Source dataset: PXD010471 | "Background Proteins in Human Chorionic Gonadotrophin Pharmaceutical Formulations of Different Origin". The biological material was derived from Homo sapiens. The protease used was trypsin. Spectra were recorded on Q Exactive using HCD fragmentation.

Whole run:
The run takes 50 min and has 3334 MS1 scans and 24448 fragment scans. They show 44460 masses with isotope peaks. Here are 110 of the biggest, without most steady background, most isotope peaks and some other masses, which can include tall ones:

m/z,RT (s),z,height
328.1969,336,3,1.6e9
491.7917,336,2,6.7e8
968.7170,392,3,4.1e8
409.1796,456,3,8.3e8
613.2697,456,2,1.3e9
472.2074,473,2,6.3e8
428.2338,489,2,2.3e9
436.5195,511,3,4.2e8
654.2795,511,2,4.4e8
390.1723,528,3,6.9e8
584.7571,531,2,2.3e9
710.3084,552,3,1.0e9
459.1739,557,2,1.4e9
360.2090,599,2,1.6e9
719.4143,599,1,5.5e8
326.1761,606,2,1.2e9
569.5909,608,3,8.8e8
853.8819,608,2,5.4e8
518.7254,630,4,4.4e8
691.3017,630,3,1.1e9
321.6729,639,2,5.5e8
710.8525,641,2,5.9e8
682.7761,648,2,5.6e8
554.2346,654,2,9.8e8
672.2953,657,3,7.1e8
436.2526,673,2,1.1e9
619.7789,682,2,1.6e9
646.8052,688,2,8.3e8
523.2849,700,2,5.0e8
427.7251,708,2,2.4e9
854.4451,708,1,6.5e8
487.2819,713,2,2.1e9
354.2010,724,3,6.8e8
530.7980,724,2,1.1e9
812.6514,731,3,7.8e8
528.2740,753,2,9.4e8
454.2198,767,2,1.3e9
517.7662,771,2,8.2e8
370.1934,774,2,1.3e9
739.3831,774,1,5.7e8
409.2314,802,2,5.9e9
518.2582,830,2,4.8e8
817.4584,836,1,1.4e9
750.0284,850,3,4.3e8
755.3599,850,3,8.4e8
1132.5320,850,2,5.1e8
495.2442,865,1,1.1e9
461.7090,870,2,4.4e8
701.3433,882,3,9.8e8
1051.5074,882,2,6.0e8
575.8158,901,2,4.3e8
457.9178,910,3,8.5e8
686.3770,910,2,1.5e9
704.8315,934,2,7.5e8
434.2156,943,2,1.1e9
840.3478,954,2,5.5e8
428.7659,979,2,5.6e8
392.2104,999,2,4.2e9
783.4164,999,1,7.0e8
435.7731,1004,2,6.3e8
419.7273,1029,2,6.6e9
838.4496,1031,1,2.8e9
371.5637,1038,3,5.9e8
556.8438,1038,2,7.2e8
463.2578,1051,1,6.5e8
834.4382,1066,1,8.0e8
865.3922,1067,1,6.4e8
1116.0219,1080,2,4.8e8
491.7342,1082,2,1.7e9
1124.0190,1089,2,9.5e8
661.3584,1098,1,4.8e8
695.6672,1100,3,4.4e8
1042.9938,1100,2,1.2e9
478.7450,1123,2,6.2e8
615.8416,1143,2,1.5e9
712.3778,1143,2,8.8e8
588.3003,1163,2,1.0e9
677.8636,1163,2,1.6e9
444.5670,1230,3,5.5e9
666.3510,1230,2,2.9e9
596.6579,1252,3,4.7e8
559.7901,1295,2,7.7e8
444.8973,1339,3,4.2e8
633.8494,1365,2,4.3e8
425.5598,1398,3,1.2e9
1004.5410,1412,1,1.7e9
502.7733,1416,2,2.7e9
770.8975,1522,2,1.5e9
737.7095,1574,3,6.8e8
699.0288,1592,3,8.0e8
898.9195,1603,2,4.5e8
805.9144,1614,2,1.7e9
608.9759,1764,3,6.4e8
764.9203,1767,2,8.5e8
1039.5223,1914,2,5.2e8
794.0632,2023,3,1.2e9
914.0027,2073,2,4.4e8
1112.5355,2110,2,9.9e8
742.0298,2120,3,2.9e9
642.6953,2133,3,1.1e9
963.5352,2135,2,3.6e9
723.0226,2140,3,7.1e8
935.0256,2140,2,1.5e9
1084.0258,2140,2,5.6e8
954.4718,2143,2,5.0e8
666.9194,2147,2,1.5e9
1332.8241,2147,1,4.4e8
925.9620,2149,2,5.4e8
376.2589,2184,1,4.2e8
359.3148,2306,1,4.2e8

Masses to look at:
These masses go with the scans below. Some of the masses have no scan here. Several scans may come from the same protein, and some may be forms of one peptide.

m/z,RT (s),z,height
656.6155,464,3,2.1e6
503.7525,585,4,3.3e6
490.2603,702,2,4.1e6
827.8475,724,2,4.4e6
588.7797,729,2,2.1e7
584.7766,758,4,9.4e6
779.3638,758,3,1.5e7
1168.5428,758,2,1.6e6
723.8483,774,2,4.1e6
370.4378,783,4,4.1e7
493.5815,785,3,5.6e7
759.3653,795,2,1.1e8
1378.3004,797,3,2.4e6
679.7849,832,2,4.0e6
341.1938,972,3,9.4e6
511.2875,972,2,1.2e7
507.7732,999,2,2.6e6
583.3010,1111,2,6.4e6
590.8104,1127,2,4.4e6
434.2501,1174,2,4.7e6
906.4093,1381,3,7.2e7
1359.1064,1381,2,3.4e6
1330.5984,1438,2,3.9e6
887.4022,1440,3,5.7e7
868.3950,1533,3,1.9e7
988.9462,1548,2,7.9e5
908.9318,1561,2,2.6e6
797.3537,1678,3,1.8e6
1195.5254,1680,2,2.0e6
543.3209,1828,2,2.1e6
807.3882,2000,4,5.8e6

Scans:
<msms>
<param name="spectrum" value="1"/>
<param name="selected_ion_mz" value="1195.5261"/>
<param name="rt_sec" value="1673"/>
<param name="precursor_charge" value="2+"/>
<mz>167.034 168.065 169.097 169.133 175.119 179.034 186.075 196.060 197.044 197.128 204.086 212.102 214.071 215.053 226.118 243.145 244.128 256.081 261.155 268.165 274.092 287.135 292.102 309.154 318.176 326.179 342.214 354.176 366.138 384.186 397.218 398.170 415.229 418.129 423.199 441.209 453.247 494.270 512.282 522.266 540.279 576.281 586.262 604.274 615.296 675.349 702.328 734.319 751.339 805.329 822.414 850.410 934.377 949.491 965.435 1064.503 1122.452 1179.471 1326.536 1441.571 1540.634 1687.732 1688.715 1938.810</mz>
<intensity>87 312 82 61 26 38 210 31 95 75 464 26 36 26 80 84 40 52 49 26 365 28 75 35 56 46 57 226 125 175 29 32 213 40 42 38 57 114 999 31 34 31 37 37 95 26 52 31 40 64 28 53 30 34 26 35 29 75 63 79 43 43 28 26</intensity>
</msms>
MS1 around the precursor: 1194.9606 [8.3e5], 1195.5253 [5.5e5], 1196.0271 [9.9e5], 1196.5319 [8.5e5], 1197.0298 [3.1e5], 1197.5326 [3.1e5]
Sequence: VPAGQSYFVDFGSTECSCPPGGGK [99%]
Source protein: Fibulin-2 (FBLN2, P98095)
Fragment ions:
m/z 512.282: y6
m/z 354.176: internal-PAGQ
m/z 415.229: y5
m/z 615.296: y7
m/z 243.145: y3-H2O
m/z 169.097: internal-PA
m/z 226.118: internal-PAG
m/z 1441.571: y15
m/z 197.128: b2
m/z 1179.471: y13
m/z 805.329: y9
m/z 1326.536: y14
m/z 169.133: a2
m/z 453.247: b5
m/z 318.176: y4
m/z 850.410: b8
m/z 702.328: y8
m/z 261.155: y3
m/z 1540.634: y16
m/z 1687.732: y17
m/z 244.128: y3-NH3
m/z 441.209: internal-PAGQS
m/z 604.274: internal-PAGQSY
m/z 1064.503: b10
m/z 309.154: internal-PPGG
m/z 540.279: b6
m/z 949.491: b9
m/z 398.170: internal-SYF
m/z 522.266: b6-H2O
m/z 934.377: y10
m/z 1122.452: y12
m/z 822.414: a8
m/z 1688.715: b16
m/z 268.165: b3
m/z 212.102: internal-PGG

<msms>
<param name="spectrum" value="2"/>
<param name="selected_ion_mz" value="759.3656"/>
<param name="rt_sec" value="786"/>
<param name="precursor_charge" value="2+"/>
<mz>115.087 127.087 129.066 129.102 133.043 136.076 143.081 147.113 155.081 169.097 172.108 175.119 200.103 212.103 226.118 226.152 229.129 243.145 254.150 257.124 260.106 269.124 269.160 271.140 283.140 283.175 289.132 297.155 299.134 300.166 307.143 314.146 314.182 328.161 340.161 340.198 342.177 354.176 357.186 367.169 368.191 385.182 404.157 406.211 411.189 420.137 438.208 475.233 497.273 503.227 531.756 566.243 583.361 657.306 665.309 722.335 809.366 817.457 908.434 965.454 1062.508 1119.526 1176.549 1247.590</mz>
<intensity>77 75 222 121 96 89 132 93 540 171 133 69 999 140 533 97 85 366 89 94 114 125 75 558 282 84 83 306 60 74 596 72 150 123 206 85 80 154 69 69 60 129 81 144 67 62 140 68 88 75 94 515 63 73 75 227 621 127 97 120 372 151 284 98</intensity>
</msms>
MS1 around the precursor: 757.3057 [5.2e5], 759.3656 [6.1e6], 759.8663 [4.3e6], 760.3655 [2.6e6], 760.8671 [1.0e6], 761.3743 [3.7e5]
Sequence: AGAAAGGPGVSGVC[+57.0215]VC[+57.0215]K [99%]
Source protein: Insulin-like growth factor-binding protein 7 (IGFBP7, Q16270)
Fragment ions:
m/z 200.103: b3
m/z 809.366: y7
m/z 307.143: y2
m/z 271.140: b4
m/z 155.081: internal-GP
m/z 566.243: y4
m/z 1062.508: y10
m/z 243.145: a4
m/z 1176.549: y12
m/z 283.140: internal-AGGP
m/z 722.335: y6
m/z 129.066: b2
m/z 1119.526: y11
m/z 314.182: a5
m/z 406.211: y3
m/z 212.103: internal-GGP
m/z 438.208: b7-H2O
m/z 172.108: a3
m/z 143.081: internal-AA
m/z 269.124: internal-GGPG
m/z 129.102: y1-H2O
m/z 965.454: y9
m/z 260.106: internal-VC[+57.0215]
m/z 1247.590: y13
m/z 908.434: y8
m/z 133.043: imm(C(cam))
m/z 531.756: y10(2+)
m/z 257.124: internal-AAGG
m/z 147.113: y1
m/z 254.150: internal-PGV
m/z 497.273: internal-PGVSGV
m/z 289.132: y2-H2O
m/z 404.157: internal-SGVC[+57.0215]
m/z 342.177: b5
m/z 115.087: internal-AA-CO
m/z 127.087: internal-GP-CO
m/z 665.309: y5
m/z 420.137: internal-C[+57.0215]VC[+57.0215]

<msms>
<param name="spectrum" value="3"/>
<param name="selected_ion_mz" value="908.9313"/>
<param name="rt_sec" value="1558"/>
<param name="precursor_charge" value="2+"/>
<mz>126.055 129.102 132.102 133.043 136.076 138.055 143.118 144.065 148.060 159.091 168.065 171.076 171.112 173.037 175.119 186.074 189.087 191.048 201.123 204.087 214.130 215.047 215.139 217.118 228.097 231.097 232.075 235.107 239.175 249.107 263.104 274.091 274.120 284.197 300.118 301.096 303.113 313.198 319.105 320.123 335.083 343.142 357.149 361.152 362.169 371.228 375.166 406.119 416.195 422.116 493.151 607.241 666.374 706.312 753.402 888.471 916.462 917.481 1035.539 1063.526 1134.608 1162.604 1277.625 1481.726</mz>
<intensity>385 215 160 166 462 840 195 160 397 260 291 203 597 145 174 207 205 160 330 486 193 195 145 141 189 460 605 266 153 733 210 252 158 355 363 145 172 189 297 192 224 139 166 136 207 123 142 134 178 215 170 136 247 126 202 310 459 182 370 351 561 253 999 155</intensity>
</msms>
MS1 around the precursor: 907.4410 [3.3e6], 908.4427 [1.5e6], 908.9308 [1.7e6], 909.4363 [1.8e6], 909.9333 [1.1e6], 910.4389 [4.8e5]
Sequence: GRVPAGQSYFVDFGSTE [99%]
Source protein: Fibulin-2 (FBLN2, P98095)
Fragment ions:
m/z 1277.625: b12
m/z 249.107: y2
m/z 1134.608: a11
m/z 136.076: imm(Y)
m/z 231.097: y2-H2O
m/z 916.462: b9
m/z 148.060: y1
m/z 1035.539: a10
m/z 1063.526: b10
m/z 888.471: a9
m/z 1162.604: b11
m/z 666.374: b7
m/z 362.169: internal-FVD
m/z 753.402: b8
m/z 214.130: b2
m/z 320.123: internal-DFG
m/z 313.198: b3
m/z 1481.726: b14

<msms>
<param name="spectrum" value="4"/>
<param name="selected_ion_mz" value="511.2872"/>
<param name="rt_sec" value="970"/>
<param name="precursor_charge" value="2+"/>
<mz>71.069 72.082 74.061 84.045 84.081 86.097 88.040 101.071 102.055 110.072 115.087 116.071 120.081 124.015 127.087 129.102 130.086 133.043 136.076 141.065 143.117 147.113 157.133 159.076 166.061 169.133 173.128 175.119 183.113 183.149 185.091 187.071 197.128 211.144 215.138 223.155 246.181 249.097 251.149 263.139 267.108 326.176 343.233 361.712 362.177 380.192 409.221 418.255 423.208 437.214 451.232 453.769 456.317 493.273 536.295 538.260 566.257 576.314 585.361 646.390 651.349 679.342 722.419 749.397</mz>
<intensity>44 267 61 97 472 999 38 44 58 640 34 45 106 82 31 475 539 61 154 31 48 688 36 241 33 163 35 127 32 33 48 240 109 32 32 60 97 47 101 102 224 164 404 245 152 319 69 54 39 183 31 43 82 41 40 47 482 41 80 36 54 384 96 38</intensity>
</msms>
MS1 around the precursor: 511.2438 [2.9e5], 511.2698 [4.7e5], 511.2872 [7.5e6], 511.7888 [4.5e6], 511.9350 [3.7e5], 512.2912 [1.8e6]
Sequence: DALHEIPVK [99%]
Source protein: Insulin-like growth factor-binding protein 7 (IGFBP7, Q16270)
Fragment ions:
m/z 86.097: imm(L/I)
m/z 147.113: y1
m/z 110.072: imm(H)
m/z 130.086: y1-NH3
m/z 566.257: b5
m/z 129.102: y1-H2O
m/z 84.081: imm(K-NH3)
m/z 343.233: y3
m/z 679.342: b6
m/z 380.192: internal-LHE
m/z 72.082: imm(V)
m/z 361.712: y6(2+)
m/z 159.076: a2
m/z 187.071: b2
m/z 267.108: internal-HE
m/z 437.214: b4
m/z 169.133: internal-PV-CO
m/z 197.128: internal-PV
m/z 251.149: internal-LH
m/z 246.181: y2
m/z 84.045: imm(E-H2O)
m/z 722.419: y6
m/z 456.317: y4
m/z 585.361: y5
m/z 409.221: a4
m/z 223.155: internal-LH-CO
m/z 102.055: imm(E)
m/z 418.255: y7(2+)
m/z 651.349: a6
m/z 249.097: internal-HE-H2O
m/z 538.260: a5
m/z 453.769: y8(2+)
m/z 493.273: internal-LHEI
m/z 88.040: a1
m/z 183.149: internal-IP-CO
m/z 211.144: internal-IP
m/z 451.232: internal-ALHE

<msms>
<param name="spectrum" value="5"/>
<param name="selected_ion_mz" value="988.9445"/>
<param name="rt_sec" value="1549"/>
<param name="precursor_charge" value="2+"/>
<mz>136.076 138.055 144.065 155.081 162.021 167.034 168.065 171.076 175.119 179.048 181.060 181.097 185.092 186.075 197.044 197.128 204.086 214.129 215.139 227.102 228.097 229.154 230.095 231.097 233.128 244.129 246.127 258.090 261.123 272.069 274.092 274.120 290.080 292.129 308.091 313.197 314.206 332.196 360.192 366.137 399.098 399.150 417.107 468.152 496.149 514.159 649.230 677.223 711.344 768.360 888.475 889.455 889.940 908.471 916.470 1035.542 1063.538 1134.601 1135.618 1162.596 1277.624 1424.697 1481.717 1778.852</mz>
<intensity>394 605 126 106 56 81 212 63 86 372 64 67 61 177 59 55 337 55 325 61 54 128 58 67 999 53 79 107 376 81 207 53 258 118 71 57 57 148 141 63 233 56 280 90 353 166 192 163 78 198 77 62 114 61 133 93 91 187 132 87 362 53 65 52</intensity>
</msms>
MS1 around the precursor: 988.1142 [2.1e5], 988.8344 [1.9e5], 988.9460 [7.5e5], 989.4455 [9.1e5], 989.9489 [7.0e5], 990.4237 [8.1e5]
Relative to scan 3, the neutral mass is about 160.03 Da heavier. Recurring here: scan 3's b2, b3, b9, b10, b11, b12 and b14. Moved by the same mass: that scan's y1 to 308.091 (y2 here).
Sequence: GRVPAGQSYFVDFGSTEC[+57.0215] [99%]
Source protein: Fibulin-2 (FBLN2, P98095)
Fragment ions:
m/z 136.076: imm(Y)
m/z 179.048: y1
m/z 1277.624: b12
m/z 290.080: y2-H2O
m/z 1134.601: a11
m/z 916.470: b9
m/z 292.129: internal-FGS
m/z 1035.542: a10
m/z 1063.538: b10
m/z 1162.596: b11
m/z 308.091: y2
m/z 1481.717: b14
m/z 313.197: b3
m/z 214.129: b2
m/z 274.120: internal-FGS-H2O
m/z 1424.697: b13

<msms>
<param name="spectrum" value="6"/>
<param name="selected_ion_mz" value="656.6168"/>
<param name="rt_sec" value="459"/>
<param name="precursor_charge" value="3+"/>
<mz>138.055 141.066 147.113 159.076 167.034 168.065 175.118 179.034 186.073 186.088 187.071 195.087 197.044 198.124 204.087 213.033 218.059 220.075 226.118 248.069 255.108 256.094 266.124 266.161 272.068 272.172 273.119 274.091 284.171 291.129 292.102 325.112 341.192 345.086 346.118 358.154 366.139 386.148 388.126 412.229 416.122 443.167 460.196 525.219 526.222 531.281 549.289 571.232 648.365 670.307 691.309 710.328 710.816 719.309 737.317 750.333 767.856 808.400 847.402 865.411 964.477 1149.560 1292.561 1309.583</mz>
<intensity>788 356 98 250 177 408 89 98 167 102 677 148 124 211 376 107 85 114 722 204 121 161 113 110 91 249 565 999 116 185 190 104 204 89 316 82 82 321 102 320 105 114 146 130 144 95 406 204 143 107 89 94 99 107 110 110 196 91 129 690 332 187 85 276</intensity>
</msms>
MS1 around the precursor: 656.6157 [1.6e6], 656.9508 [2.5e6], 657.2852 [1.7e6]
Sequence: ADSC[+57.0215]PQC[+57.0215]GQVGC[+57.0215]VHAGHK [99%]
Source protein: Fibulin-2 (FBLN2, P98095)
Fragment ions:
m/z 865.411: y8
m/z 187.071: b2
m/z 549.289: y5
m/z 964.477: y9
m/z 386.148: internal-C[+57.0215]PQ
m/z 412.229: y4
m/z 346.118: internal-QC[+57.0215]G
m/z 1309.583: y12
m/z 159.076: a2
m/z 341.192: y3
m/z 571.232: internal-PQC[+57.0215]GQ
m/z 767.856: y14(2+)
m/z 1149.560: y11
m/z 256.094: b3-H2O
m/z 648.365: y6
m/z 284.171: y2
m/z 443.167: internal-PQC[+57.0215]G
m/z 266.124: internal-HAG
m/z 266.161: y2-H2O
m/z 416.122: b4-H2O
m/z 710.816: y13-NH3(2+)
m/z 147.113: y1
m/z 1292.561: y12-NH3

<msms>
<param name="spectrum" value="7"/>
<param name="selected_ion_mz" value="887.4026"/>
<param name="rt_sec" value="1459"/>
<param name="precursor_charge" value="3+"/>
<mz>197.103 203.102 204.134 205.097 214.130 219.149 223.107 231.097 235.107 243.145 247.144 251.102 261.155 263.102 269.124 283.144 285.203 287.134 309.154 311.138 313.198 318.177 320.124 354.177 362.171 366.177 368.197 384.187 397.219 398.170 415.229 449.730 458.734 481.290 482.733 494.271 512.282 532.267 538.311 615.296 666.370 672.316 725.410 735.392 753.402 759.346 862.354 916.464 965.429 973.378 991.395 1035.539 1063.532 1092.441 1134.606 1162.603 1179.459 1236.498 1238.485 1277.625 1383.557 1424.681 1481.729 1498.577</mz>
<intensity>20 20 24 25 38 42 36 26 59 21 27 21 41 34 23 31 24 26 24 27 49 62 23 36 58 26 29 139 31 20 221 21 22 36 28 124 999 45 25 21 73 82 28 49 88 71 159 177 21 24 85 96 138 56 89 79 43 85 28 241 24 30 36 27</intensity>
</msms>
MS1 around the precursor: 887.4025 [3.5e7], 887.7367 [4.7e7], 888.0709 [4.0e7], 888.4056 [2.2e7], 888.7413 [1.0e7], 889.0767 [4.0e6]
Against scan 1, the neutral mass is about 270.15 Da heavier. Shared peaks include scan 1's y3, y4, y5 and y6.
Sequence: RVPAGQSYFVDFGSTEC[+57.0215]SC[+57.0215]PPGGGK [85%]
Source protein: Fibulin-2 (FBLN2, P98095)
Fragment ions:
m/z 512.282: y6
m/z 415.229: y5
m/z 1236.498: y12
m/z 672.316: y7
m/z 759.346: y8
m/z 318.177: y4
m/z 362.171: internal-FVD
m/z 261.155: y3
m/z 354.177: internal-PAGQ
m/z 481.290: b5
m/z 1424.681: b13
m/z 366.177: internal-PPGGG
m/z 309.154: internal-PPGG
m/z 204.134: y2
m/z 269.124: internal-PGGG
m/z 320.124: internal-DFG
m/z 243.145: y3-H2O
m/z 398.170: internal-SYF

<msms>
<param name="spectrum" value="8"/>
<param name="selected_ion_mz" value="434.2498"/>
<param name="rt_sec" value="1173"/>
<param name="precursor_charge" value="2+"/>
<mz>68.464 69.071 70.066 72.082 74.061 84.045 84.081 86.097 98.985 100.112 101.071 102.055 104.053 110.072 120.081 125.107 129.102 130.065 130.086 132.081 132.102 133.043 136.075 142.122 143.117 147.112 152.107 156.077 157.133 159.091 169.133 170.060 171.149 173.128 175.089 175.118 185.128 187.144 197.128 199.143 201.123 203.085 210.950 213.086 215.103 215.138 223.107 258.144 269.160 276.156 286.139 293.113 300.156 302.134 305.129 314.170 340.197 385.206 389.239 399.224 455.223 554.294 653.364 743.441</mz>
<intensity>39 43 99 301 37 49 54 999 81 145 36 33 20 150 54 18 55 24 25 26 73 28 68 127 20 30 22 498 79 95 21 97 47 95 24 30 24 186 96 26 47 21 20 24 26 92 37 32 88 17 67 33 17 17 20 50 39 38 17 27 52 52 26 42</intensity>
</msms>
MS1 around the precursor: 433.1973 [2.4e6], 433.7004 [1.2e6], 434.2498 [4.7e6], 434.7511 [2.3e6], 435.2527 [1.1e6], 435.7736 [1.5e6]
Sequence: ITVVDALH [99%]
Source protein: Insulin-like growth factor-binding protein 7 (IGFBP7, Q16270)
Fragment ions:
m/z 86.097: imm(L/I)
m/z 156.077: y1
m/z 72.082: imm(V)
m/z 187.144: a2
m/z 110.072: imm(H)
m/z 197.128: b2-H2O
m/z 173.128: internal-TV-CO
m/z 215.138: b2
m/z 269.160: y2
m/z 157.133: internal-AL-CO
m/z 286.139: internal-VDA
m/z 554.294: y5
m/z 455.223: y4
m/z 314.170: internal-VVD
m/z 171.149: internal-VV-CO
m/z 201.123: internal-TV
m/z 340.197: y3
m/z 385.206: internal-VVDA
m/z 74.061: imm(T)
m/z 399.224: internal-VDAL
m/z 653.364: y6
m/z 199.143: internal-VV
m/z 215.103: internal-VD
m/z 185.128: internal-AL
m/z 300.156: internal-DAL

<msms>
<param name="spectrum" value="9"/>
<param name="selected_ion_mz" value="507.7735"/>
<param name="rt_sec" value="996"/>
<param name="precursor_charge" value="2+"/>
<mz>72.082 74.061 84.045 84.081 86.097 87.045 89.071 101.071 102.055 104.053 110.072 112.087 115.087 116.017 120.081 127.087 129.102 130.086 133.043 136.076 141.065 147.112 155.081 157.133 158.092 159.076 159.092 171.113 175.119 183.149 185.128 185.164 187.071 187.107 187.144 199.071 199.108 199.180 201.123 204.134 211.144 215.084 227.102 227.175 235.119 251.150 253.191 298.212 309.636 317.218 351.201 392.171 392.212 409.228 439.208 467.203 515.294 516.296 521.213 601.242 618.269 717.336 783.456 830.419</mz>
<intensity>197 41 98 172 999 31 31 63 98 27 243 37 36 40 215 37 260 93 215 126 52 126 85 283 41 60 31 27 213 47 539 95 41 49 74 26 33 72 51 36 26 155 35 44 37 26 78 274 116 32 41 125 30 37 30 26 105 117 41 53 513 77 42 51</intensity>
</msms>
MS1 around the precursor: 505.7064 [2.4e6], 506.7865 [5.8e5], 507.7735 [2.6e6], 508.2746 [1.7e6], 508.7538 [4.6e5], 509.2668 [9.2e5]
Sequence: ALLVPEGC[+57.0215]R [99%]
Source protein: Amyloid beta precursor like protein 1 (APLP1, P51693)
Fragment ions:
m/z 86.097: imm(L/I)
m/z 185.128: b2
m/z 618.269: y5
m/z 157.133: a2
m/z 298.212: b3
m/z 133.043: imm(C(cam))
m/z 175.119: y1
m/z 72.082: imm(V)
m/z 392.171: y3
m/z 309.636: y5(2+)
m/z 84.045: imm(E-H2O)
m/z 102.055: imm(E)
m/z 717.336: y6
m/z 199.180: internal-LL-CO
m/z 159.076: internal-EG-CO
m/z 601.242: y5-NH3
m/z 830.419: y7
m/z 227.175: internal-LL
m/z 187.071: internal-EG
m/z 158.092: y1-NH3
m/z 521.213: y4
m/z 112.087: imm(R-NH3)
m/z 227.102: internal-PE
m/z 199.108: internal-PE-CO

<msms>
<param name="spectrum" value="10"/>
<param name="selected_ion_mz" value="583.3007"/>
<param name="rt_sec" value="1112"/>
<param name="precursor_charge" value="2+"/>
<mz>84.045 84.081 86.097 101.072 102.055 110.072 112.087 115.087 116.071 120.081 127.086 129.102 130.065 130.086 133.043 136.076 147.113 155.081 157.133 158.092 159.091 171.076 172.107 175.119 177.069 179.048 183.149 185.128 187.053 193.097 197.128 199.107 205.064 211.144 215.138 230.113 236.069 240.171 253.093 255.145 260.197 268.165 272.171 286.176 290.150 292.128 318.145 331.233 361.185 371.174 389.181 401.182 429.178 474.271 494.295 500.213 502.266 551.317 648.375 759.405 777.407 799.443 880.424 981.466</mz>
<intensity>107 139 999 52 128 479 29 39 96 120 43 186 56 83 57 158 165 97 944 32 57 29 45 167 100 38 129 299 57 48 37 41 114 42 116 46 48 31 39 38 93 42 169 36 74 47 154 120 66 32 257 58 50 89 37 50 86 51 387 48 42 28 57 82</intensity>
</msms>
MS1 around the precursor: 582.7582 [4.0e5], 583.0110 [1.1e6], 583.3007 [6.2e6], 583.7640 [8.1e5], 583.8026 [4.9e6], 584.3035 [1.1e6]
Sequence: ALTCEPGYALK [99%]
Source protein: Fibulin-2 (FBLN2, P98095)
Fragment ions:
m/z 86.097: imm(L/I)
m/z 157.133: a2
m/z 648.375: y6
m/z 185.128: b2
m/z 389.181: b4
m/z 129.102: y1-H2O
m/z 147.113: y1
m/z 136.076: imm(Y)
m/z 318.145: internal-LTC
m/z 84.081: imm(K-NH3)
m/z 102.055: imm(E)
m/z 331.233: y3
m/z 215.138: internal-LT
m/z 205.064: internal-TC
m/z 84.045: imm(E-H2O)
m/z 177.069: internal-TC-CO
m/z 155.081: internal-PG
m/z 260.197: y2
m/z 502.266: internal-PGYAL
m/z 130.086: y1-NH3
m/z 981.466: y9
m/z 880.424: y8
m/z 187.053: internal-TC-H2O
m/z 551.317: y5
m/z 500.213: b5-H2O
m/z 759.405: y7-H2O
m/z 292.128: internal-GYA
m/z 127.086: internal-PG-CO
m/z 268.165: b3-H2O
m/z 777.407: y7
m/z 197.128: internal-LT-H2O
m/z 494.295: y4
m/z 286.176: b3
m/z 371.174: b4-H2O

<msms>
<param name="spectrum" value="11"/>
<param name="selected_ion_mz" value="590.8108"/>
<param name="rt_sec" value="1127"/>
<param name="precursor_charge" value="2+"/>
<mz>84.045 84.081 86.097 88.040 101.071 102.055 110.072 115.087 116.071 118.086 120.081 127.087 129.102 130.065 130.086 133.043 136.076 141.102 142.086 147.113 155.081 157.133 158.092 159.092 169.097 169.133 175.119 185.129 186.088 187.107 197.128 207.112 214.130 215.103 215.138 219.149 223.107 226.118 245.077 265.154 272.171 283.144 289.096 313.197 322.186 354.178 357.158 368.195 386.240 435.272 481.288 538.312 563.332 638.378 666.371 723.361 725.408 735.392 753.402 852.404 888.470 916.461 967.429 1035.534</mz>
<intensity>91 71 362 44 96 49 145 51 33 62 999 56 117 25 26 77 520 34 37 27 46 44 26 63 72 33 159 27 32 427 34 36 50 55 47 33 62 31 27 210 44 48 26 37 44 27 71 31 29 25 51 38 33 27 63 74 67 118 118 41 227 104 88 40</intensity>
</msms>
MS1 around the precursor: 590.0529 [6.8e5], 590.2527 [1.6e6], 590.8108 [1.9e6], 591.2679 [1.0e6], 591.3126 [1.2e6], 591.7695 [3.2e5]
Compared with scan 3, the neutral mass is about 636.24 Da lighter. Recurring here: that scan's b2, b3, b7, b8 and b9.
Sequence: GRVPAGQSYFV [99%]
Source protein: Fibulin-2 (FBLN2, P98095)
Fragment ions:
m/z 120.081: imm(F)
m/z 136.076: imm(Y)
m/z 888.470: a9
m/z 265.154: y2
m/z 753.402: b8
m/z 735.392: b8-H2O
m/z 916.461: b9
m/z 101.071: imm(Q)
m/z 84.045: imm(Q-NH3)
m/z 169.097: internal-PA
m/z 725.408: a8
m/z 666.371: b7
m/z 118.086: y1
m/z 481.288: b5
m/z 214.130: b2
m/z 538.312: b6
m/z 313.197: b3
m/z 197.128: internal-VP
m/z 141.102: internal-PA-CO
m/z 169.133: internal-VP-CO
m/z 186.088: internal-GQ
m/z 368.195: b8-H2O(2+)
m/z 226.118: internal-PAG
m/z 354.178: internal-PAGQ
m/z 638.378: a7
m/z 158.092: internal-GQ-CO

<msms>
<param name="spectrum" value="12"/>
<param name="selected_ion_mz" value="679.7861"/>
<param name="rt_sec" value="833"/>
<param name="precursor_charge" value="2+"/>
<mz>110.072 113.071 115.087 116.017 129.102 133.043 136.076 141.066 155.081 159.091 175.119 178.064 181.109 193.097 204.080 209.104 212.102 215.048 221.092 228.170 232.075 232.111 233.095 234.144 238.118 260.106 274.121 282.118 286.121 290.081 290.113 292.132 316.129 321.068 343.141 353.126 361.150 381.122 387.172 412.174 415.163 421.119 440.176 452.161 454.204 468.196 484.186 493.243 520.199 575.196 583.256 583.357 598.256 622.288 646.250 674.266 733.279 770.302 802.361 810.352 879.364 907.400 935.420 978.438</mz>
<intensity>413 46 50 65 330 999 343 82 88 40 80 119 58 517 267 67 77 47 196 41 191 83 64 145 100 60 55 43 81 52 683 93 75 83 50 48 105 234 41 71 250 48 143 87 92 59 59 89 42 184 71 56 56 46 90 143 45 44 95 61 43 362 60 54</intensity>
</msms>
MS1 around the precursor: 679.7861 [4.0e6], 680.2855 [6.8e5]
Sequence: GYC[+57.0215]APGMEC[+57.0215]VKS [99%]
Source protein: Insulin-like growth factor-binding protein 7 (IGFBP7, Q16270)
Fragment ions:
m/z 133.043: imm(C(cam))
m/z 193.097: a2
m/z 907.400: y8
m/z 136.076: imm(Y)
m/z 415.163: internal-PGME
m/z 381.122: b3
m/z 221.092: b2
m/z 575.196: internal-PGMEC[+57.0215]
m/z 234.144: y2
m/z 674.266: internal-PGMEC[+57.0215]V
m/z 454.204: y8(2+)
m/z 493.243: y4
m/z 452.161: b4
m/z 286.121: internal-PGM
m/z 810.352: y7
m/z 978.438: y9
m/z 421.119: internal-MEC[+57.0215]
m/z 353.126: a3
m/z 622.288: y5

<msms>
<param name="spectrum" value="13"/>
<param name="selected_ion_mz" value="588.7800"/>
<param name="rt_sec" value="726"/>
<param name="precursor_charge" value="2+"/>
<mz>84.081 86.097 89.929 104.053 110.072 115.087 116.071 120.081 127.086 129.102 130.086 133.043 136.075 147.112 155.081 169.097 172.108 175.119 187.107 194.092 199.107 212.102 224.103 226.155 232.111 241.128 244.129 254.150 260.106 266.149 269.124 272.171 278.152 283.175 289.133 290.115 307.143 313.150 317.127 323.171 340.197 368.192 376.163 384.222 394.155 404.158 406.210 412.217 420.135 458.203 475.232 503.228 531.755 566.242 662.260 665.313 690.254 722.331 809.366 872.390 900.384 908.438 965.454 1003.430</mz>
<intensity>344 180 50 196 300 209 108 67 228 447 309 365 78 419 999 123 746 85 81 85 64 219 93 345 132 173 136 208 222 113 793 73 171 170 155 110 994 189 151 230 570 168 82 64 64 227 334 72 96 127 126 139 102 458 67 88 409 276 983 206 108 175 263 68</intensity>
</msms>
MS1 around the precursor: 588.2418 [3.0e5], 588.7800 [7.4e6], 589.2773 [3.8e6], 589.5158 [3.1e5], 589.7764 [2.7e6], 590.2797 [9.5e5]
Compared with scan 2, this peptide measures about 341.17 Da lighter. Shared peaks include scan 2's y3, y4, y5, y6, y7, y8, y9 and y10(2+).
Sequence: GGPGVSGVC[+57.0215]VC[+57.0215]K [99%]
Source protein: Insulin-like growth factor-binding protein 7 (IGFBP7, Q16270)
Fragment ions:
m/z 307.143: y2
m/z 809.366: y7
m/z 269.124: b4
m/z 340.197: a5
m/z 566.242: y4
m/z 129.102: y1-H2O
m/z 147.112: y1
m/z 133.043: imm(C(cam))
m/z 84.081: imm(K-NH3)
m/z 406.210: y3
m/z 130.086: y1-NH3
m/z 722.331: y6
m/z 965.454: y9
m/z 404.158: internal-SGVC[+57.0215]
m/z 212.102: b3
m/z 254.150: internal-PGV
m/z 908.438: y8
m/z 241.128: a4
m/z 368.192: b5
m/z 289.133: y2-H2O
m/z 317.127: internal-GVC[+57.0215]
m/z 244.129: internal-GVS
m/z 290.115: y2-NH3
m/z 531.755: y10(2+)
m/z 420.135: internal-C[+57.0215]VC[+57.0215]
m/z 665.313: y5
m/z 194.092: b3-H2O

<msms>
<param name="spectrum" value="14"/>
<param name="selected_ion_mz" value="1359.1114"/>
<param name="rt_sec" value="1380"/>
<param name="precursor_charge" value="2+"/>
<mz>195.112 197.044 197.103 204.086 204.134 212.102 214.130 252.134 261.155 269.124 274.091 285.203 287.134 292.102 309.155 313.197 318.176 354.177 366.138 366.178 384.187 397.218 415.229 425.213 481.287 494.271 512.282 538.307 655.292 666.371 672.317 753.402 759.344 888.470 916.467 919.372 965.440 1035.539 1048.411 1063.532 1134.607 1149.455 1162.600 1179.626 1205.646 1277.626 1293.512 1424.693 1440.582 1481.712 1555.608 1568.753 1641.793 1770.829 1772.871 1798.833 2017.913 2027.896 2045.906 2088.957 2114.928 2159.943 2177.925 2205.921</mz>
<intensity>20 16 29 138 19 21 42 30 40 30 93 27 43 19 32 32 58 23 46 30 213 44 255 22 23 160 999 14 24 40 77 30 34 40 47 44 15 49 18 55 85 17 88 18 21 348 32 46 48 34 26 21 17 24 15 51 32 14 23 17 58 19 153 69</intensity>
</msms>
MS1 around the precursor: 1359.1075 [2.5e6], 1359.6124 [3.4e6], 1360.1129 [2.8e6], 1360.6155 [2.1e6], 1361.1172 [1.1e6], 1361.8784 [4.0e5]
Compared with scan 7, this peptide measures about 57.02 Da heavier. Shared peaks include scan 7's y2, y3, y4, y5, y6, y7 and y8. Moved by the same mass: scan 7's b5 to 538.307 (b6 here), b13 to 1481.712 (b14 here), y12 to 1293.512 (y13 here).
Sequence: GRVPAGQSYFVDFGSTEC[+57.0215]SC[+57.0215]PPGGGK [99%]
Source protein: Fibulin-2 (FBLN2, P98095)
Fragment ions:
m/z 512.282: y6
m/z 1277.626: b12
m/z 415.229: y5
m/z 2177.925: a20
m/z 1162.600: b11
m/z 1134.607: a11
m/z 672.317: y7
m/z 2205.921: b20
m/z 318.176: y4
m/z 1063.532: b10
m/z 1798.833: b17
m/z 1035.539: a10
m/z 1440.582: y14
m/z 916.467: b9
m/z 1424.693: b13
m/z 919.372: y9
m/z 214.130: b2
m/z 666.371: b7
m/z 888.470: a9
m/z 261.155: y3
m/z 759.344: y8
m/z 1481.712: b14
m/z 309.155: internal-PPGG
m/z 313.197: b3
m/z 2017.913: a19
m/z 1293.512: y13
m/z 269.124: internal-PGGG
m/z 252.134: internal-PPG
m/z 366.178: internal-PPGGG
m/z 753.402: b8
m/z 197.103: b2-NH3
m/z 285.203: a3
m/z 1555.608: y15
m/z 655.292: y7-NH3
m/z 481.287: b5
m/z 354.177: internal-PAGQ
m/z 2045.906: b19
m/z 212.102: internal-PGG
m/z 1568.753: b15
m/z 195.112: internal-PP
m/z 204.134: y2
m/z 1048.411: y10
m/z 1149.455: y11
m/z 2027.896: b19-H2O
m/z 538.307: b6

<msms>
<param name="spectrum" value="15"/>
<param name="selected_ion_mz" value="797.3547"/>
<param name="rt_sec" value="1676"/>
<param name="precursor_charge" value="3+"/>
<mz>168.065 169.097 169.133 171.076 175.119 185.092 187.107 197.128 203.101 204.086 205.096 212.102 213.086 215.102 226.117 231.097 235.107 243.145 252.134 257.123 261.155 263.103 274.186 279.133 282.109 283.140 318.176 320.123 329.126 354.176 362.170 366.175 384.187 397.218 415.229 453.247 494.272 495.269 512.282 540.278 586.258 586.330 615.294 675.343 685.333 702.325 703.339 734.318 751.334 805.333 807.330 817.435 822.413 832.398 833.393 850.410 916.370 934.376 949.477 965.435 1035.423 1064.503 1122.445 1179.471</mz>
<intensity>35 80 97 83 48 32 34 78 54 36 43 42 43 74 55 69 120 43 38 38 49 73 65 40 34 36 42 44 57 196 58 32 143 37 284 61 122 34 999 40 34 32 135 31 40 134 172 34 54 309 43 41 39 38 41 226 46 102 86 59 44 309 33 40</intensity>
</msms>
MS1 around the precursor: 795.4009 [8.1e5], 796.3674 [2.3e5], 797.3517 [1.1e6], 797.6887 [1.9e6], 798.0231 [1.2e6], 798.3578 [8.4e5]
The same neutral mass as scan 1, at another charge and at about the same time. The peaks in common include scan 1's y5, y6, y7, y8, y9, y10, y12 and y13.
Sequence: VPAGQSYFVDFGSTECSCPPGGGK [99%]
Source protein: Fibulin-2 (FBLN2, P98095)
Fragment ions:
m/z 512.282: y6
m/z 805.333: y9
m/z 1064.503: b10
m/z 415.229: y5
m/z 850.410: b8
m/z 354.176: internal-PAGQ
m/z 703.339: b7
m/z 615.294: y7
m/z 702.325: y8
m/z 235.107: internal-DF-CO
m/z 934.376: y10
m/z 169.133: a2
m/z 949.477: b9
m/z 169.097: internal-PA
m/z 197.128: b2
m/z 215.102: internal-VD
m/z 263.103: internal-DF
m/z 231.097: internal-TE
m/z 453.247: b5
m/z 362.170: internal-FVD
m/z 226.117: internal-PAG
m/z 203.101: internal-TE-CO
m/z 261.155: y3
m/z 916.370: y10-H2O
m/z 1035.423: y11
m/z 320.123: internal-DFG
m/z 243.145: y3-H2O
m/z 213.086: internal-TE-H2O
m/z 205.096: internal-FG
m/z 318.176: y4
m/z 212.102: internal-PGG
m/z 1179.471: y13
m/z 540.278: b6
m/z 685.333: b7-H2O
m/z 822.413: a8
m/z 257.123: internal-AGQ
m/z 832.398: b8-H2O
m/z 252.134: internal-PPG
m/z 187.107: y2-NH3
m/z 1122.445: y12
m/z 366.175: internal-PPGGG
m/z 675.343: a7

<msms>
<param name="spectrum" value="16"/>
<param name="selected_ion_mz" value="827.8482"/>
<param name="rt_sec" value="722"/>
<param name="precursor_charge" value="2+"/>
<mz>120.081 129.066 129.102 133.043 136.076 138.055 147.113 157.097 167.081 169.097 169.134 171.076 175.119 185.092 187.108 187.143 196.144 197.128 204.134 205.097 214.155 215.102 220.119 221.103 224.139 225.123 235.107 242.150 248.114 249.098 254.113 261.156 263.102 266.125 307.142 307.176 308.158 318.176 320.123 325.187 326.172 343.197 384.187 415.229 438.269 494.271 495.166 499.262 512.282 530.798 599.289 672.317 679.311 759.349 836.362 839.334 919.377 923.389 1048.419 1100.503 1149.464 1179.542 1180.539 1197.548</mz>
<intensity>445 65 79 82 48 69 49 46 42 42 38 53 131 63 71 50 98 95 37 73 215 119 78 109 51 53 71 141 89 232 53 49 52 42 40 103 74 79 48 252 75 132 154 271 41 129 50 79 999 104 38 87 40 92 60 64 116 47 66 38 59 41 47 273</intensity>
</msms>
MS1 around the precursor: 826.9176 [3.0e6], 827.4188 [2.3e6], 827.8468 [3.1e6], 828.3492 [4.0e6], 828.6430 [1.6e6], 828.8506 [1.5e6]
Relative to scan 1, the neutral mass is about 735.36 Da lighter. The peaks in common include that scan's y3, y4, y5 and y6.
Sequence: VDFGSTEC[+57.0215]SC[+57.0215]PPGGGK [99%]
Source protein: Fibulin-2 (FBLN2, P98095)
Fragment ions:
m/z 512.282: y6
m/z 120.081: imm(F)
m/z 415.229: y5
m/z 215.102: b2
m/z 919.377: y9
m/z 759.349: y8
m/z 672.317: y7
m/z 133.043: imm(C(cam))
m/z 318.176: y4
m/z 129.102: y1-H2O
m/z 187.108: a2
m/z 1048.419: y10
m/z 1149.464: y11
m/z 261.156: y3
m/z 147.113: y1
m/z 320.123: internal-DFG
m/z 204.134: y2

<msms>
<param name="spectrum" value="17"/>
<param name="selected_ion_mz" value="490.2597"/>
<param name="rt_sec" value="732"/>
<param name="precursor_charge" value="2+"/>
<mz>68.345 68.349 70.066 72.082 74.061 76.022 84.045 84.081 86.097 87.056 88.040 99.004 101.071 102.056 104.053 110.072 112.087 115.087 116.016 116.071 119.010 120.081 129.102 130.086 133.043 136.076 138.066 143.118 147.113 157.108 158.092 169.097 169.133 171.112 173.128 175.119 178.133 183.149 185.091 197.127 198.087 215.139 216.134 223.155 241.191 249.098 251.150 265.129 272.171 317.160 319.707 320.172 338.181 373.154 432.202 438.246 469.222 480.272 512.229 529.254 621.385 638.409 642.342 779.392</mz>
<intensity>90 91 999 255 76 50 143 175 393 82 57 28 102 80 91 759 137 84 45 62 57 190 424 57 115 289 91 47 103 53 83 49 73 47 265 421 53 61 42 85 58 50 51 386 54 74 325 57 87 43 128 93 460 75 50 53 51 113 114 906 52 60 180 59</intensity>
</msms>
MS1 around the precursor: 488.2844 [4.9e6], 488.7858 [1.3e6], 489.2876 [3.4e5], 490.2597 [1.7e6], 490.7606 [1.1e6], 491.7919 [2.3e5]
Sequence: TVHLPPC[+57.0215]R [98%]
Source protein: Fibulin-2 (FBLN2, P98095)
Fragment ions:
m/z 70.066: imm(P)
m/z 529.254: y4
m/z 110.072: imm(H)
m/z 338.181: b3
m/z 175.119: y1
m/z 86.097: imm(L/I)
m/z 223.155: internal-HL-CO
m/z 251.150: internal-HL
m/z 173.128: a2
m/z 72.082: imm(V)
m/z 642.342: y5
m/z 112.087: imm(R-NH3)
m/z 133.043: imm(C(cam))
m/z 512.229: y4-NH3
m/z 320.172: b3-H2O
m/z 158.092: y1-NH3
m/z 74.061: a1
m/z 779.392: y6
m/z 265.129: y4(2+)
m/z 157.108: y1-H2O
m/z 432.202: y3

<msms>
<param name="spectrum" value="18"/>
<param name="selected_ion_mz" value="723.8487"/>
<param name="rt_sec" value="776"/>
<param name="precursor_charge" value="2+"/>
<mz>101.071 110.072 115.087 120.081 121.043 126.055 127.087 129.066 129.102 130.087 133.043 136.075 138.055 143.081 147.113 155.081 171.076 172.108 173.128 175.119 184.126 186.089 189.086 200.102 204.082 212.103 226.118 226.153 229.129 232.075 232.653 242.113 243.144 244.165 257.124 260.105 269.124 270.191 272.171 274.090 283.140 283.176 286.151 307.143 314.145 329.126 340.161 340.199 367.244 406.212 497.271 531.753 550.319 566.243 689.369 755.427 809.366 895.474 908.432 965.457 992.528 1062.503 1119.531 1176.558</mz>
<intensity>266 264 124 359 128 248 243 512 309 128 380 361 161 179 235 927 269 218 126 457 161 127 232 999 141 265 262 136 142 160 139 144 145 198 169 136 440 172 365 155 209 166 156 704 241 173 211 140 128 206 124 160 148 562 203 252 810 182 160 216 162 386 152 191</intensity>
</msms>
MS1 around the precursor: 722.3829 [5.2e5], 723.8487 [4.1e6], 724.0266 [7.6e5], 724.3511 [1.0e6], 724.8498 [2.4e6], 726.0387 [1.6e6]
Compared with scan 2, the neutral mass is about 71.03 Da lighter. Recurring here: scan 2's y4, y7, y8, y9, y10, y10(2+), y11 and y12. Shifted by that mass: scan 2's b3 to 129.066 (b2 here), b4 to 200.102 (b3 here).
Sequence: GAAAGGPGVSGVC[+57.0215]VC[+57.0215]K [99%]
Source protein: Insulin-like growth factor-binding protein 7 (IGFBP7, Q16270)
Fragment ions:
m/z 200.102: b3
m/z 809.366: y7
m/z 307.143: y2
m/z 566.243: y4
m/z 129.066: b2
m/z 269.124: internal-GGPG
m/z 1062.503: y10
m/z 133.043: imm(C(cam))
m/z 129.102: y1-H2O
m/z 101.071: a2
m/z 212.103: internal-GGP
m/z 147.113: y1
m/z 172.108: a3
m/z 965.457: y9
m/z 283.140: internal-AGGP
m/z 406.212: y3
m/z 1176.558: y12
m/z 257.124: internal-AAGG
m/z 531.753: y10(2+)
m/z 908.432: y8
m/z 1119.531: y11
m/z 130.087: y1-NH3
m/z 497.271: internal-PGVSGV

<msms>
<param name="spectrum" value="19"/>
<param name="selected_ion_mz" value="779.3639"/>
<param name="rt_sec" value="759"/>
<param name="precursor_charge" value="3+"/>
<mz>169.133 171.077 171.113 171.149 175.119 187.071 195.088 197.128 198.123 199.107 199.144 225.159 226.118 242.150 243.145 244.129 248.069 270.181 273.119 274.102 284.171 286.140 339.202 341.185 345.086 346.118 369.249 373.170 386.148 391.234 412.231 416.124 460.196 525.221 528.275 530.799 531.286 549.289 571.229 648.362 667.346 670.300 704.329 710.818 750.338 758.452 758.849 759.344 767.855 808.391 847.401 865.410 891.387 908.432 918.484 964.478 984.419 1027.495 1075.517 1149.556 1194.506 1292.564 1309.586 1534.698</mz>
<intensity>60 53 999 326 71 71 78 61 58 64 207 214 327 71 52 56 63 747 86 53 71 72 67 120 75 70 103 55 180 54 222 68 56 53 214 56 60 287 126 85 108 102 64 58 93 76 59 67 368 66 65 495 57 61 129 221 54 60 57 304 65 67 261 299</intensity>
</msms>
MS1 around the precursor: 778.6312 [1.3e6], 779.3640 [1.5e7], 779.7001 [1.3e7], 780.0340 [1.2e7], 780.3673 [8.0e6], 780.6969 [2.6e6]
Compared with scan 6, this peptide measures about 368.24 Da heavier. The peaks in common include that scan's y4, y5, y6, y8, y9, y11, y12 and y14(2+).
Sequence: AVVVADSC[+57.0215]PQC[+57.0215]GQVGC[+57.0215]VHAGHK [99%]
Source protein: Fibulin-2 (FBLN2, P98095)
Fragment ions:
m/z 171.113: b2
m/z 270.181: b3
m/z 865.410: y8
m/z 767.855: y14(2+)
m/z 226.118: internal-PQ
m/z 171.149: internal-VV-CO
m/z 1149.556: y11
m/z 1534.698: y14
m/z 549.289: y5
m/z 1309.586: y12
m/z 412.231: y4
m/z 964.478: y9
m/z 199.144: internal-VV
m/z 386.148: internal-C[+57.0215]PQ
m/z 571.229: internal-PQC[+57.0215]GQ
m/z 369.249: b4
m/z 670.300: internal-PQC[+57.0215]GQV
m/z 648.362: y6
m/z 195.088: internal-GH
m/z 286.140: internal-VAD
m/z 284.171: y2
m/z 187.071: internal-AD
m/z 346.118: internal-QC[+57.0215]G
m/z 759.344: y14-NH3(2+)
m/z 1292.564: y12-NH3
m/z 808.391: y7
m/z 248.069: internal-SC[+57.0215]
m/z 1027.495: b10
m/z 710.818: y13-NH3(2+)
m/z 198.123: internal-PQ-CO
m/z 1075.517: y10-NH3
m/z 891.387: y16(2+)
m/z 373.170: internal-VADS
m/z 984.419: y18(2+)
m/z 274.102: internal-ADS

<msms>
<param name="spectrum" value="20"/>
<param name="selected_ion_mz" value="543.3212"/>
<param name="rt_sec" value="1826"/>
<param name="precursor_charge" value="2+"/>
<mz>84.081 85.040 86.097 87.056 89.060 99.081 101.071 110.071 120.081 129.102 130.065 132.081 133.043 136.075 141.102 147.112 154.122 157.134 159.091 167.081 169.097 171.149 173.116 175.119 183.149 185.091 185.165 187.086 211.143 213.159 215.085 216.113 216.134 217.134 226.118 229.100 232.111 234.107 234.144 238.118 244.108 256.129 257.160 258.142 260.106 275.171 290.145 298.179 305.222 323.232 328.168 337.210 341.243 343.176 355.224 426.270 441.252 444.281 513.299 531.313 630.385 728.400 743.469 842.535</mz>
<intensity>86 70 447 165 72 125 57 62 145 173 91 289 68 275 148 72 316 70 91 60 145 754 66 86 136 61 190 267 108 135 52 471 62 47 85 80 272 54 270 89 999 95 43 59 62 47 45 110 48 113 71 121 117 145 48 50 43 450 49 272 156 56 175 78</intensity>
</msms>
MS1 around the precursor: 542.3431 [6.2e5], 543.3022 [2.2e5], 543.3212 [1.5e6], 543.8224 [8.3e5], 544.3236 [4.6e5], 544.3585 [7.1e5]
Sequence: GWVLVSPLSK [99%]
Source protein: Insulin-like growth factor-binding protein 7 (IGFBP7, Q16270)
Fragment ions:
m/z 244.108: b2
m/z 216.113: a2
m/z 444.281: y4
m/z 86.097: imm(L/I)
m/z 531.313: y5
m/z 234.144: y2
m/z 743.469: y7
m/z 129.102: y1-H2O
m/z 630.385: y6
m/z 343.176: b3
m/z 159.091: imm(W)
m/z 84.081: imm(K-NH3)
m/z 842.535: y8
m/z 147.112: y1
m/z 216.134: y2-H2O
m/z 426.270: y4-H2O
m/z 513.299: y5-H2O

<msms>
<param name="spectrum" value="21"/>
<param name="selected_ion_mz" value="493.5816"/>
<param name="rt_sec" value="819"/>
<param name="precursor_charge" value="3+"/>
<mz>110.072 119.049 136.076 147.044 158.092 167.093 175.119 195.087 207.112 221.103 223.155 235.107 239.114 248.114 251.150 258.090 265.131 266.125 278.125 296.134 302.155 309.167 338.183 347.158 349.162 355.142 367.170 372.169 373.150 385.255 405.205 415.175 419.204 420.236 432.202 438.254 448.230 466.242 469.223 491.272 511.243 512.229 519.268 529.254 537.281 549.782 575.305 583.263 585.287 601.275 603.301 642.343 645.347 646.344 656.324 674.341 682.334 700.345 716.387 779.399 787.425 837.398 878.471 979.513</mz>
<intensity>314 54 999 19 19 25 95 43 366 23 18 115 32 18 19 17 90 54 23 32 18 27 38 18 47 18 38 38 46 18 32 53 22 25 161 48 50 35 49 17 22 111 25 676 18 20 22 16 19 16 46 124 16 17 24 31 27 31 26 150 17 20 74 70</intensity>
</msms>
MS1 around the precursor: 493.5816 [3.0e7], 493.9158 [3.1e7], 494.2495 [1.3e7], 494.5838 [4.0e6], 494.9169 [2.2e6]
Relative to scan 17, this peptide measures about 499.22 Da heavier. Recurring here: scan 17's y1, y3, y4, y4(2+), y5 and y6. Moved by the same mass: that scan's b3 to 837.398 (b8 here).
Sequence: YAAGHTVHLPPC[+57.0215]R [99%]
Source protein: Fibulin-2 (FBLN2, P98095)
Fragment ions:
m/z 136.076: imm(Y)
m/z 529.254: y4
m/z 207.112: a2
m/z 110.072: imm(H)
m/z 432.202: y3
m/z 779.399: y6
m/z 642.343: y5
m/z 235.107: b2
m/z 512.229: y4-NH3
m/z 175.119: y1
m/z 265.131: y4(2+)
m/z 878.471: y7
m/z 979.513: y8
m/z 266.125: internal-AGH
m/z 415.175: y3-NH3
m/z 195.087: internal-GH
m/z 367.170: internal-AGHT
m/z 338.183: internal-HTV
m/z 239.114: internal-HT
m/z 296.134: internal-GHT
m/z 700.345: b7
m/z 682.334: b7-H2O
m/z 167.093: internal-GH-CO
m/z 221.103: internal-HT-H2O
m/z 278.125: internal-GHT-H2O
m/z 511.243: y4-H2O
m/z 419.204: b8(2+)
m/z 549.782: y9-H2O(2+)
m/z 837.398: b8
m/z 251.150: internal-HL
m/z 158.092: y1-NH3
m/z 355.142: internal-PPC[+57.0215]
m/z 223.155: internal-HL-CO
m/z 258.090: internal-PC[+57.0215]
m/z 601.275: b6
m/z 583.263: b6-H2O

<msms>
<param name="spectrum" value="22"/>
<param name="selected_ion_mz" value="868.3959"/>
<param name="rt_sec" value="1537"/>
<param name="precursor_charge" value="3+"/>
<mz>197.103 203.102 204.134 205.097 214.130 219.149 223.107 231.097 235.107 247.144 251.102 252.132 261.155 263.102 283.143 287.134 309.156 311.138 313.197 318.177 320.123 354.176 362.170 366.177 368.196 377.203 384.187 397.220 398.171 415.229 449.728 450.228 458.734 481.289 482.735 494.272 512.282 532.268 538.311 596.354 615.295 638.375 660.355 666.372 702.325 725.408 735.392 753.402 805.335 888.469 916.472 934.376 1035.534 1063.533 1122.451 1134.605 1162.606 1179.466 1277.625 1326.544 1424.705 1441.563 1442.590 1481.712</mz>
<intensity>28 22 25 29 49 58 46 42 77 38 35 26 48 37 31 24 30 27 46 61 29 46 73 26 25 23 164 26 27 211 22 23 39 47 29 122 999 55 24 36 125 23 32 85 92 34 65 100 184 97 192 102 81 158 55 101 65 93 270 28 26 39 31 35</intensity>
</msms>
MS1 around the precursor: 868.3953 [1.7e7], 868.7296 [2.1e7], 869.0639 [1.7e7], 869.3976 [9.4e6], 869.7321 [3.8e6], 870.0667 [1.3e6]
Relative to scan 14, the neutral mass is about 114.04 Da lighter. Recurring here: scan 14's b12, b13, b14, y2, y3, y4, y5 and y6. Moved by the same mass: that scan's y9 to 805.335, y10 to 934.376, y13 to 1179.466, y14 to 1326.544, y15 to 1441.563.
Sequence: GRVPAGQSYFVDFGSTECSCPPGGGK [99%]
Source protein: Fibulin-2 (FBLN2, P98095)
Fragment ions:
m/z 512.282: y6
m/z 1277.625: b12
m/z 415.229: y5
m/z 916.472: b9
m/z 805.335: y9
m/z 1063.533: b10
m/z 615.295: y7
m/z 934.376: y10
m/z 1134.605: a11
m/z 753.402: b8
m/z 888.469: a9
m/z 1179.466: y13
m/z 702.325: y8
m/z 666.372: b7
m/z 1035.534: a10
m/z 235.107: internal-DF-CO
m/z 362.170: internal-FVD
m/z 1162.606: b11
m/z 735.392: b8-H2O
m/z 318.177: y4
m/z 219.149: internal-FV-CO
m/z 1122.451: y12
m/z 532.268: b10(2+)
m/z 214.130: b2
m/z 261.155: y3
m/z 481.289: b5
m/z 313.197: b3
m/z 354.176: internal-PAGQ
m/z 223.107: internal-SY-CO
m/z 231.097: internal-TE
m/z 458.734: b9(2+)
m/z 1441.563: y15
m/z 247.144: internal-FV
m/z 263.102: internal-DF
m/z 1481.712: b14
m/z 251.102: internal-SY
m/z 725.408: a8
m/z 283.143: internal-YF-CO
m/z 309.156: internal-PPGG
m/z 205.097: internal-FG
m/z 320.123: internal-DFG
m/z 197.103: b2-NH3
m/z 1326.544: y14
m/z 398.171: internal-SYF
m/z 311.138: internal-YF
m/z 1424.705: b13
m/z 366.177: internal-PPGGG
m/z 252.132: internal-PPG
m/z 368.196: b8-H2O(2+)
m/z 204.134: y2
m/z 538.311: b6
m/z 377.203: b8(2+)
m/z 638.375: a7
m/z 450.228: b9-NH3(2+)
m/z 449.728: b9-H2O(2+)
m/z 203.102: internal-TE-CO

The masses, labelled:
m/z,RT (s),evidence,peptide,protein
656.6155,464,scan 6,ADSC[+57.0215]PQC[+57.0215]GQVGC[+57.0215]VHAGHK,FBLN2
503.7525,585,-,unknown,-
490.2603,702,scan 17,TVHLPPC[+57.0215]R,FBLN2
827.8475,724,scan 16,VDFGSTEC[+57.0215]SC[+57.0215]PPGGGK,FBLN2
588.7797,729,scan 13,GGPGVSGVC[+57.0215]VC[+57.0215]K,IGFBP7
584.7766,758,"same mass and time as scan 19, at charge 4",AVVVADSC[+57.0215]PQC[+57.0215]GQVGC[+57.0215]VHAGHK,FBLN2
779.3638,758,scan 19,AVVVADSC[+57.0215]PQC[+57.0215]GQVGC[+57.0215]VHAGHK,FBLN2
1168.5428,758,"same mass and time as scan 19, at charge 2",AVVVADSC[+57.0215]PQC[+57.0215]GQVGC[+57.0215]VHAGHK,FBLN2
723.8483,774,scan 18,GAAAGGPGVSGVC[+57.0215]VC[+57.0215]K,IGFBP7
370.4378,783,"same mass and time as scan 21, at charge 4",YAAGHTVHLPPC[+57.0215]R,FBLN2
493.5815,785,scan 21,YAAGHTVHLPPC[+57.0215]R,FBLN2
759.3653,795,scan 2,AGAAAGGPGVSGVC[+57.0215]VC[+57.0215]K,IGFBP7
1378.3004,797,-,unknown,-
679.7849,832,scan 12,GYC[+57.0215]APGMEC[+57.0215]VKS,IGFBP7
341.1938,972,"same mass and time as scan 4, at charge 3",DALHEIPVK,IGFBP7
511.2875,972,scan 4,DALHEIPVK,IGFBP7
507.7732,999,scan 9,ALLVPEGC[+57.0215]R,APLP1
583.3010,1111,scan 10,ALTCEPGYALK,FBLN2
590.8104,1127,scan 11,GRVPAGQSYFV,FBLN2
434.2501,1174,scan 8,ITVVDALH,IGFBP7
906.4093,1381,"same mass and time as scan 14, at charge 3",GRVPAGQSYFVDFGSTEC[+57.0215]SC[+57.0215]PPGGGK,FBLN2
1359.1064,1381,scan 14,GRVPAGQSYFVDFGSTEC[+57.0215]SC[+57.0215]PPGGGK,FBLN2
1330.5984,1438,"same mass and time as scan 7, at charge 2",RVPAGQSYFVDFGSTEC[+57.0215]SC[+57.0215]PPGGGK,FBLN2
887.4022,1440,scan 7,RVPAGQSYFVDFGSTEC[+57.0215]SC[+57.0215]PPGGGK,FBLN2
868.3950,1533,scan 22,GRVPAGQSYFVDFGSTECSCPPGGGK,FBLN2
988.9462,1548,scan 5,GRVPAGQSYFVDFGSTEC[+57.0215],FBLN2
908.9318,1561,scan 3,GRVPAGQSYFVDFGSTE,FBLN2
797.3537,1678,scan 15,VPAGQSYFVDFGSTECSCPPGGGK,FBLN2
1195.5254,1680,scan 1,VPAGQSYFVDFGSTECSCPPGGGK,FBLN2
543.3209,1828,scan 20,GWVLVSPLSK,IGFBP7
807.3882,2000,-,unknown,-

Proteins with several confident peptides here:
- Scans 1, 3, 5, 6, 7, 10, 11, 14, 15, 16, 17, 19, 21 and 22: 12 peptides of Fibulin-2 (FBLN2, P98095). These scans cover residues 81-106, 124-158 and 748-758 of its 1184 residues.
- Scans 2, 4, 8, 12, 13, 18 and 20: 7 peptides of Insulin-like growth factor-binding protein 7 (IGFBP7, Q16270). These scans cover residues 79-90, 98-114, 231-240 and 263-275 of its 282 residues.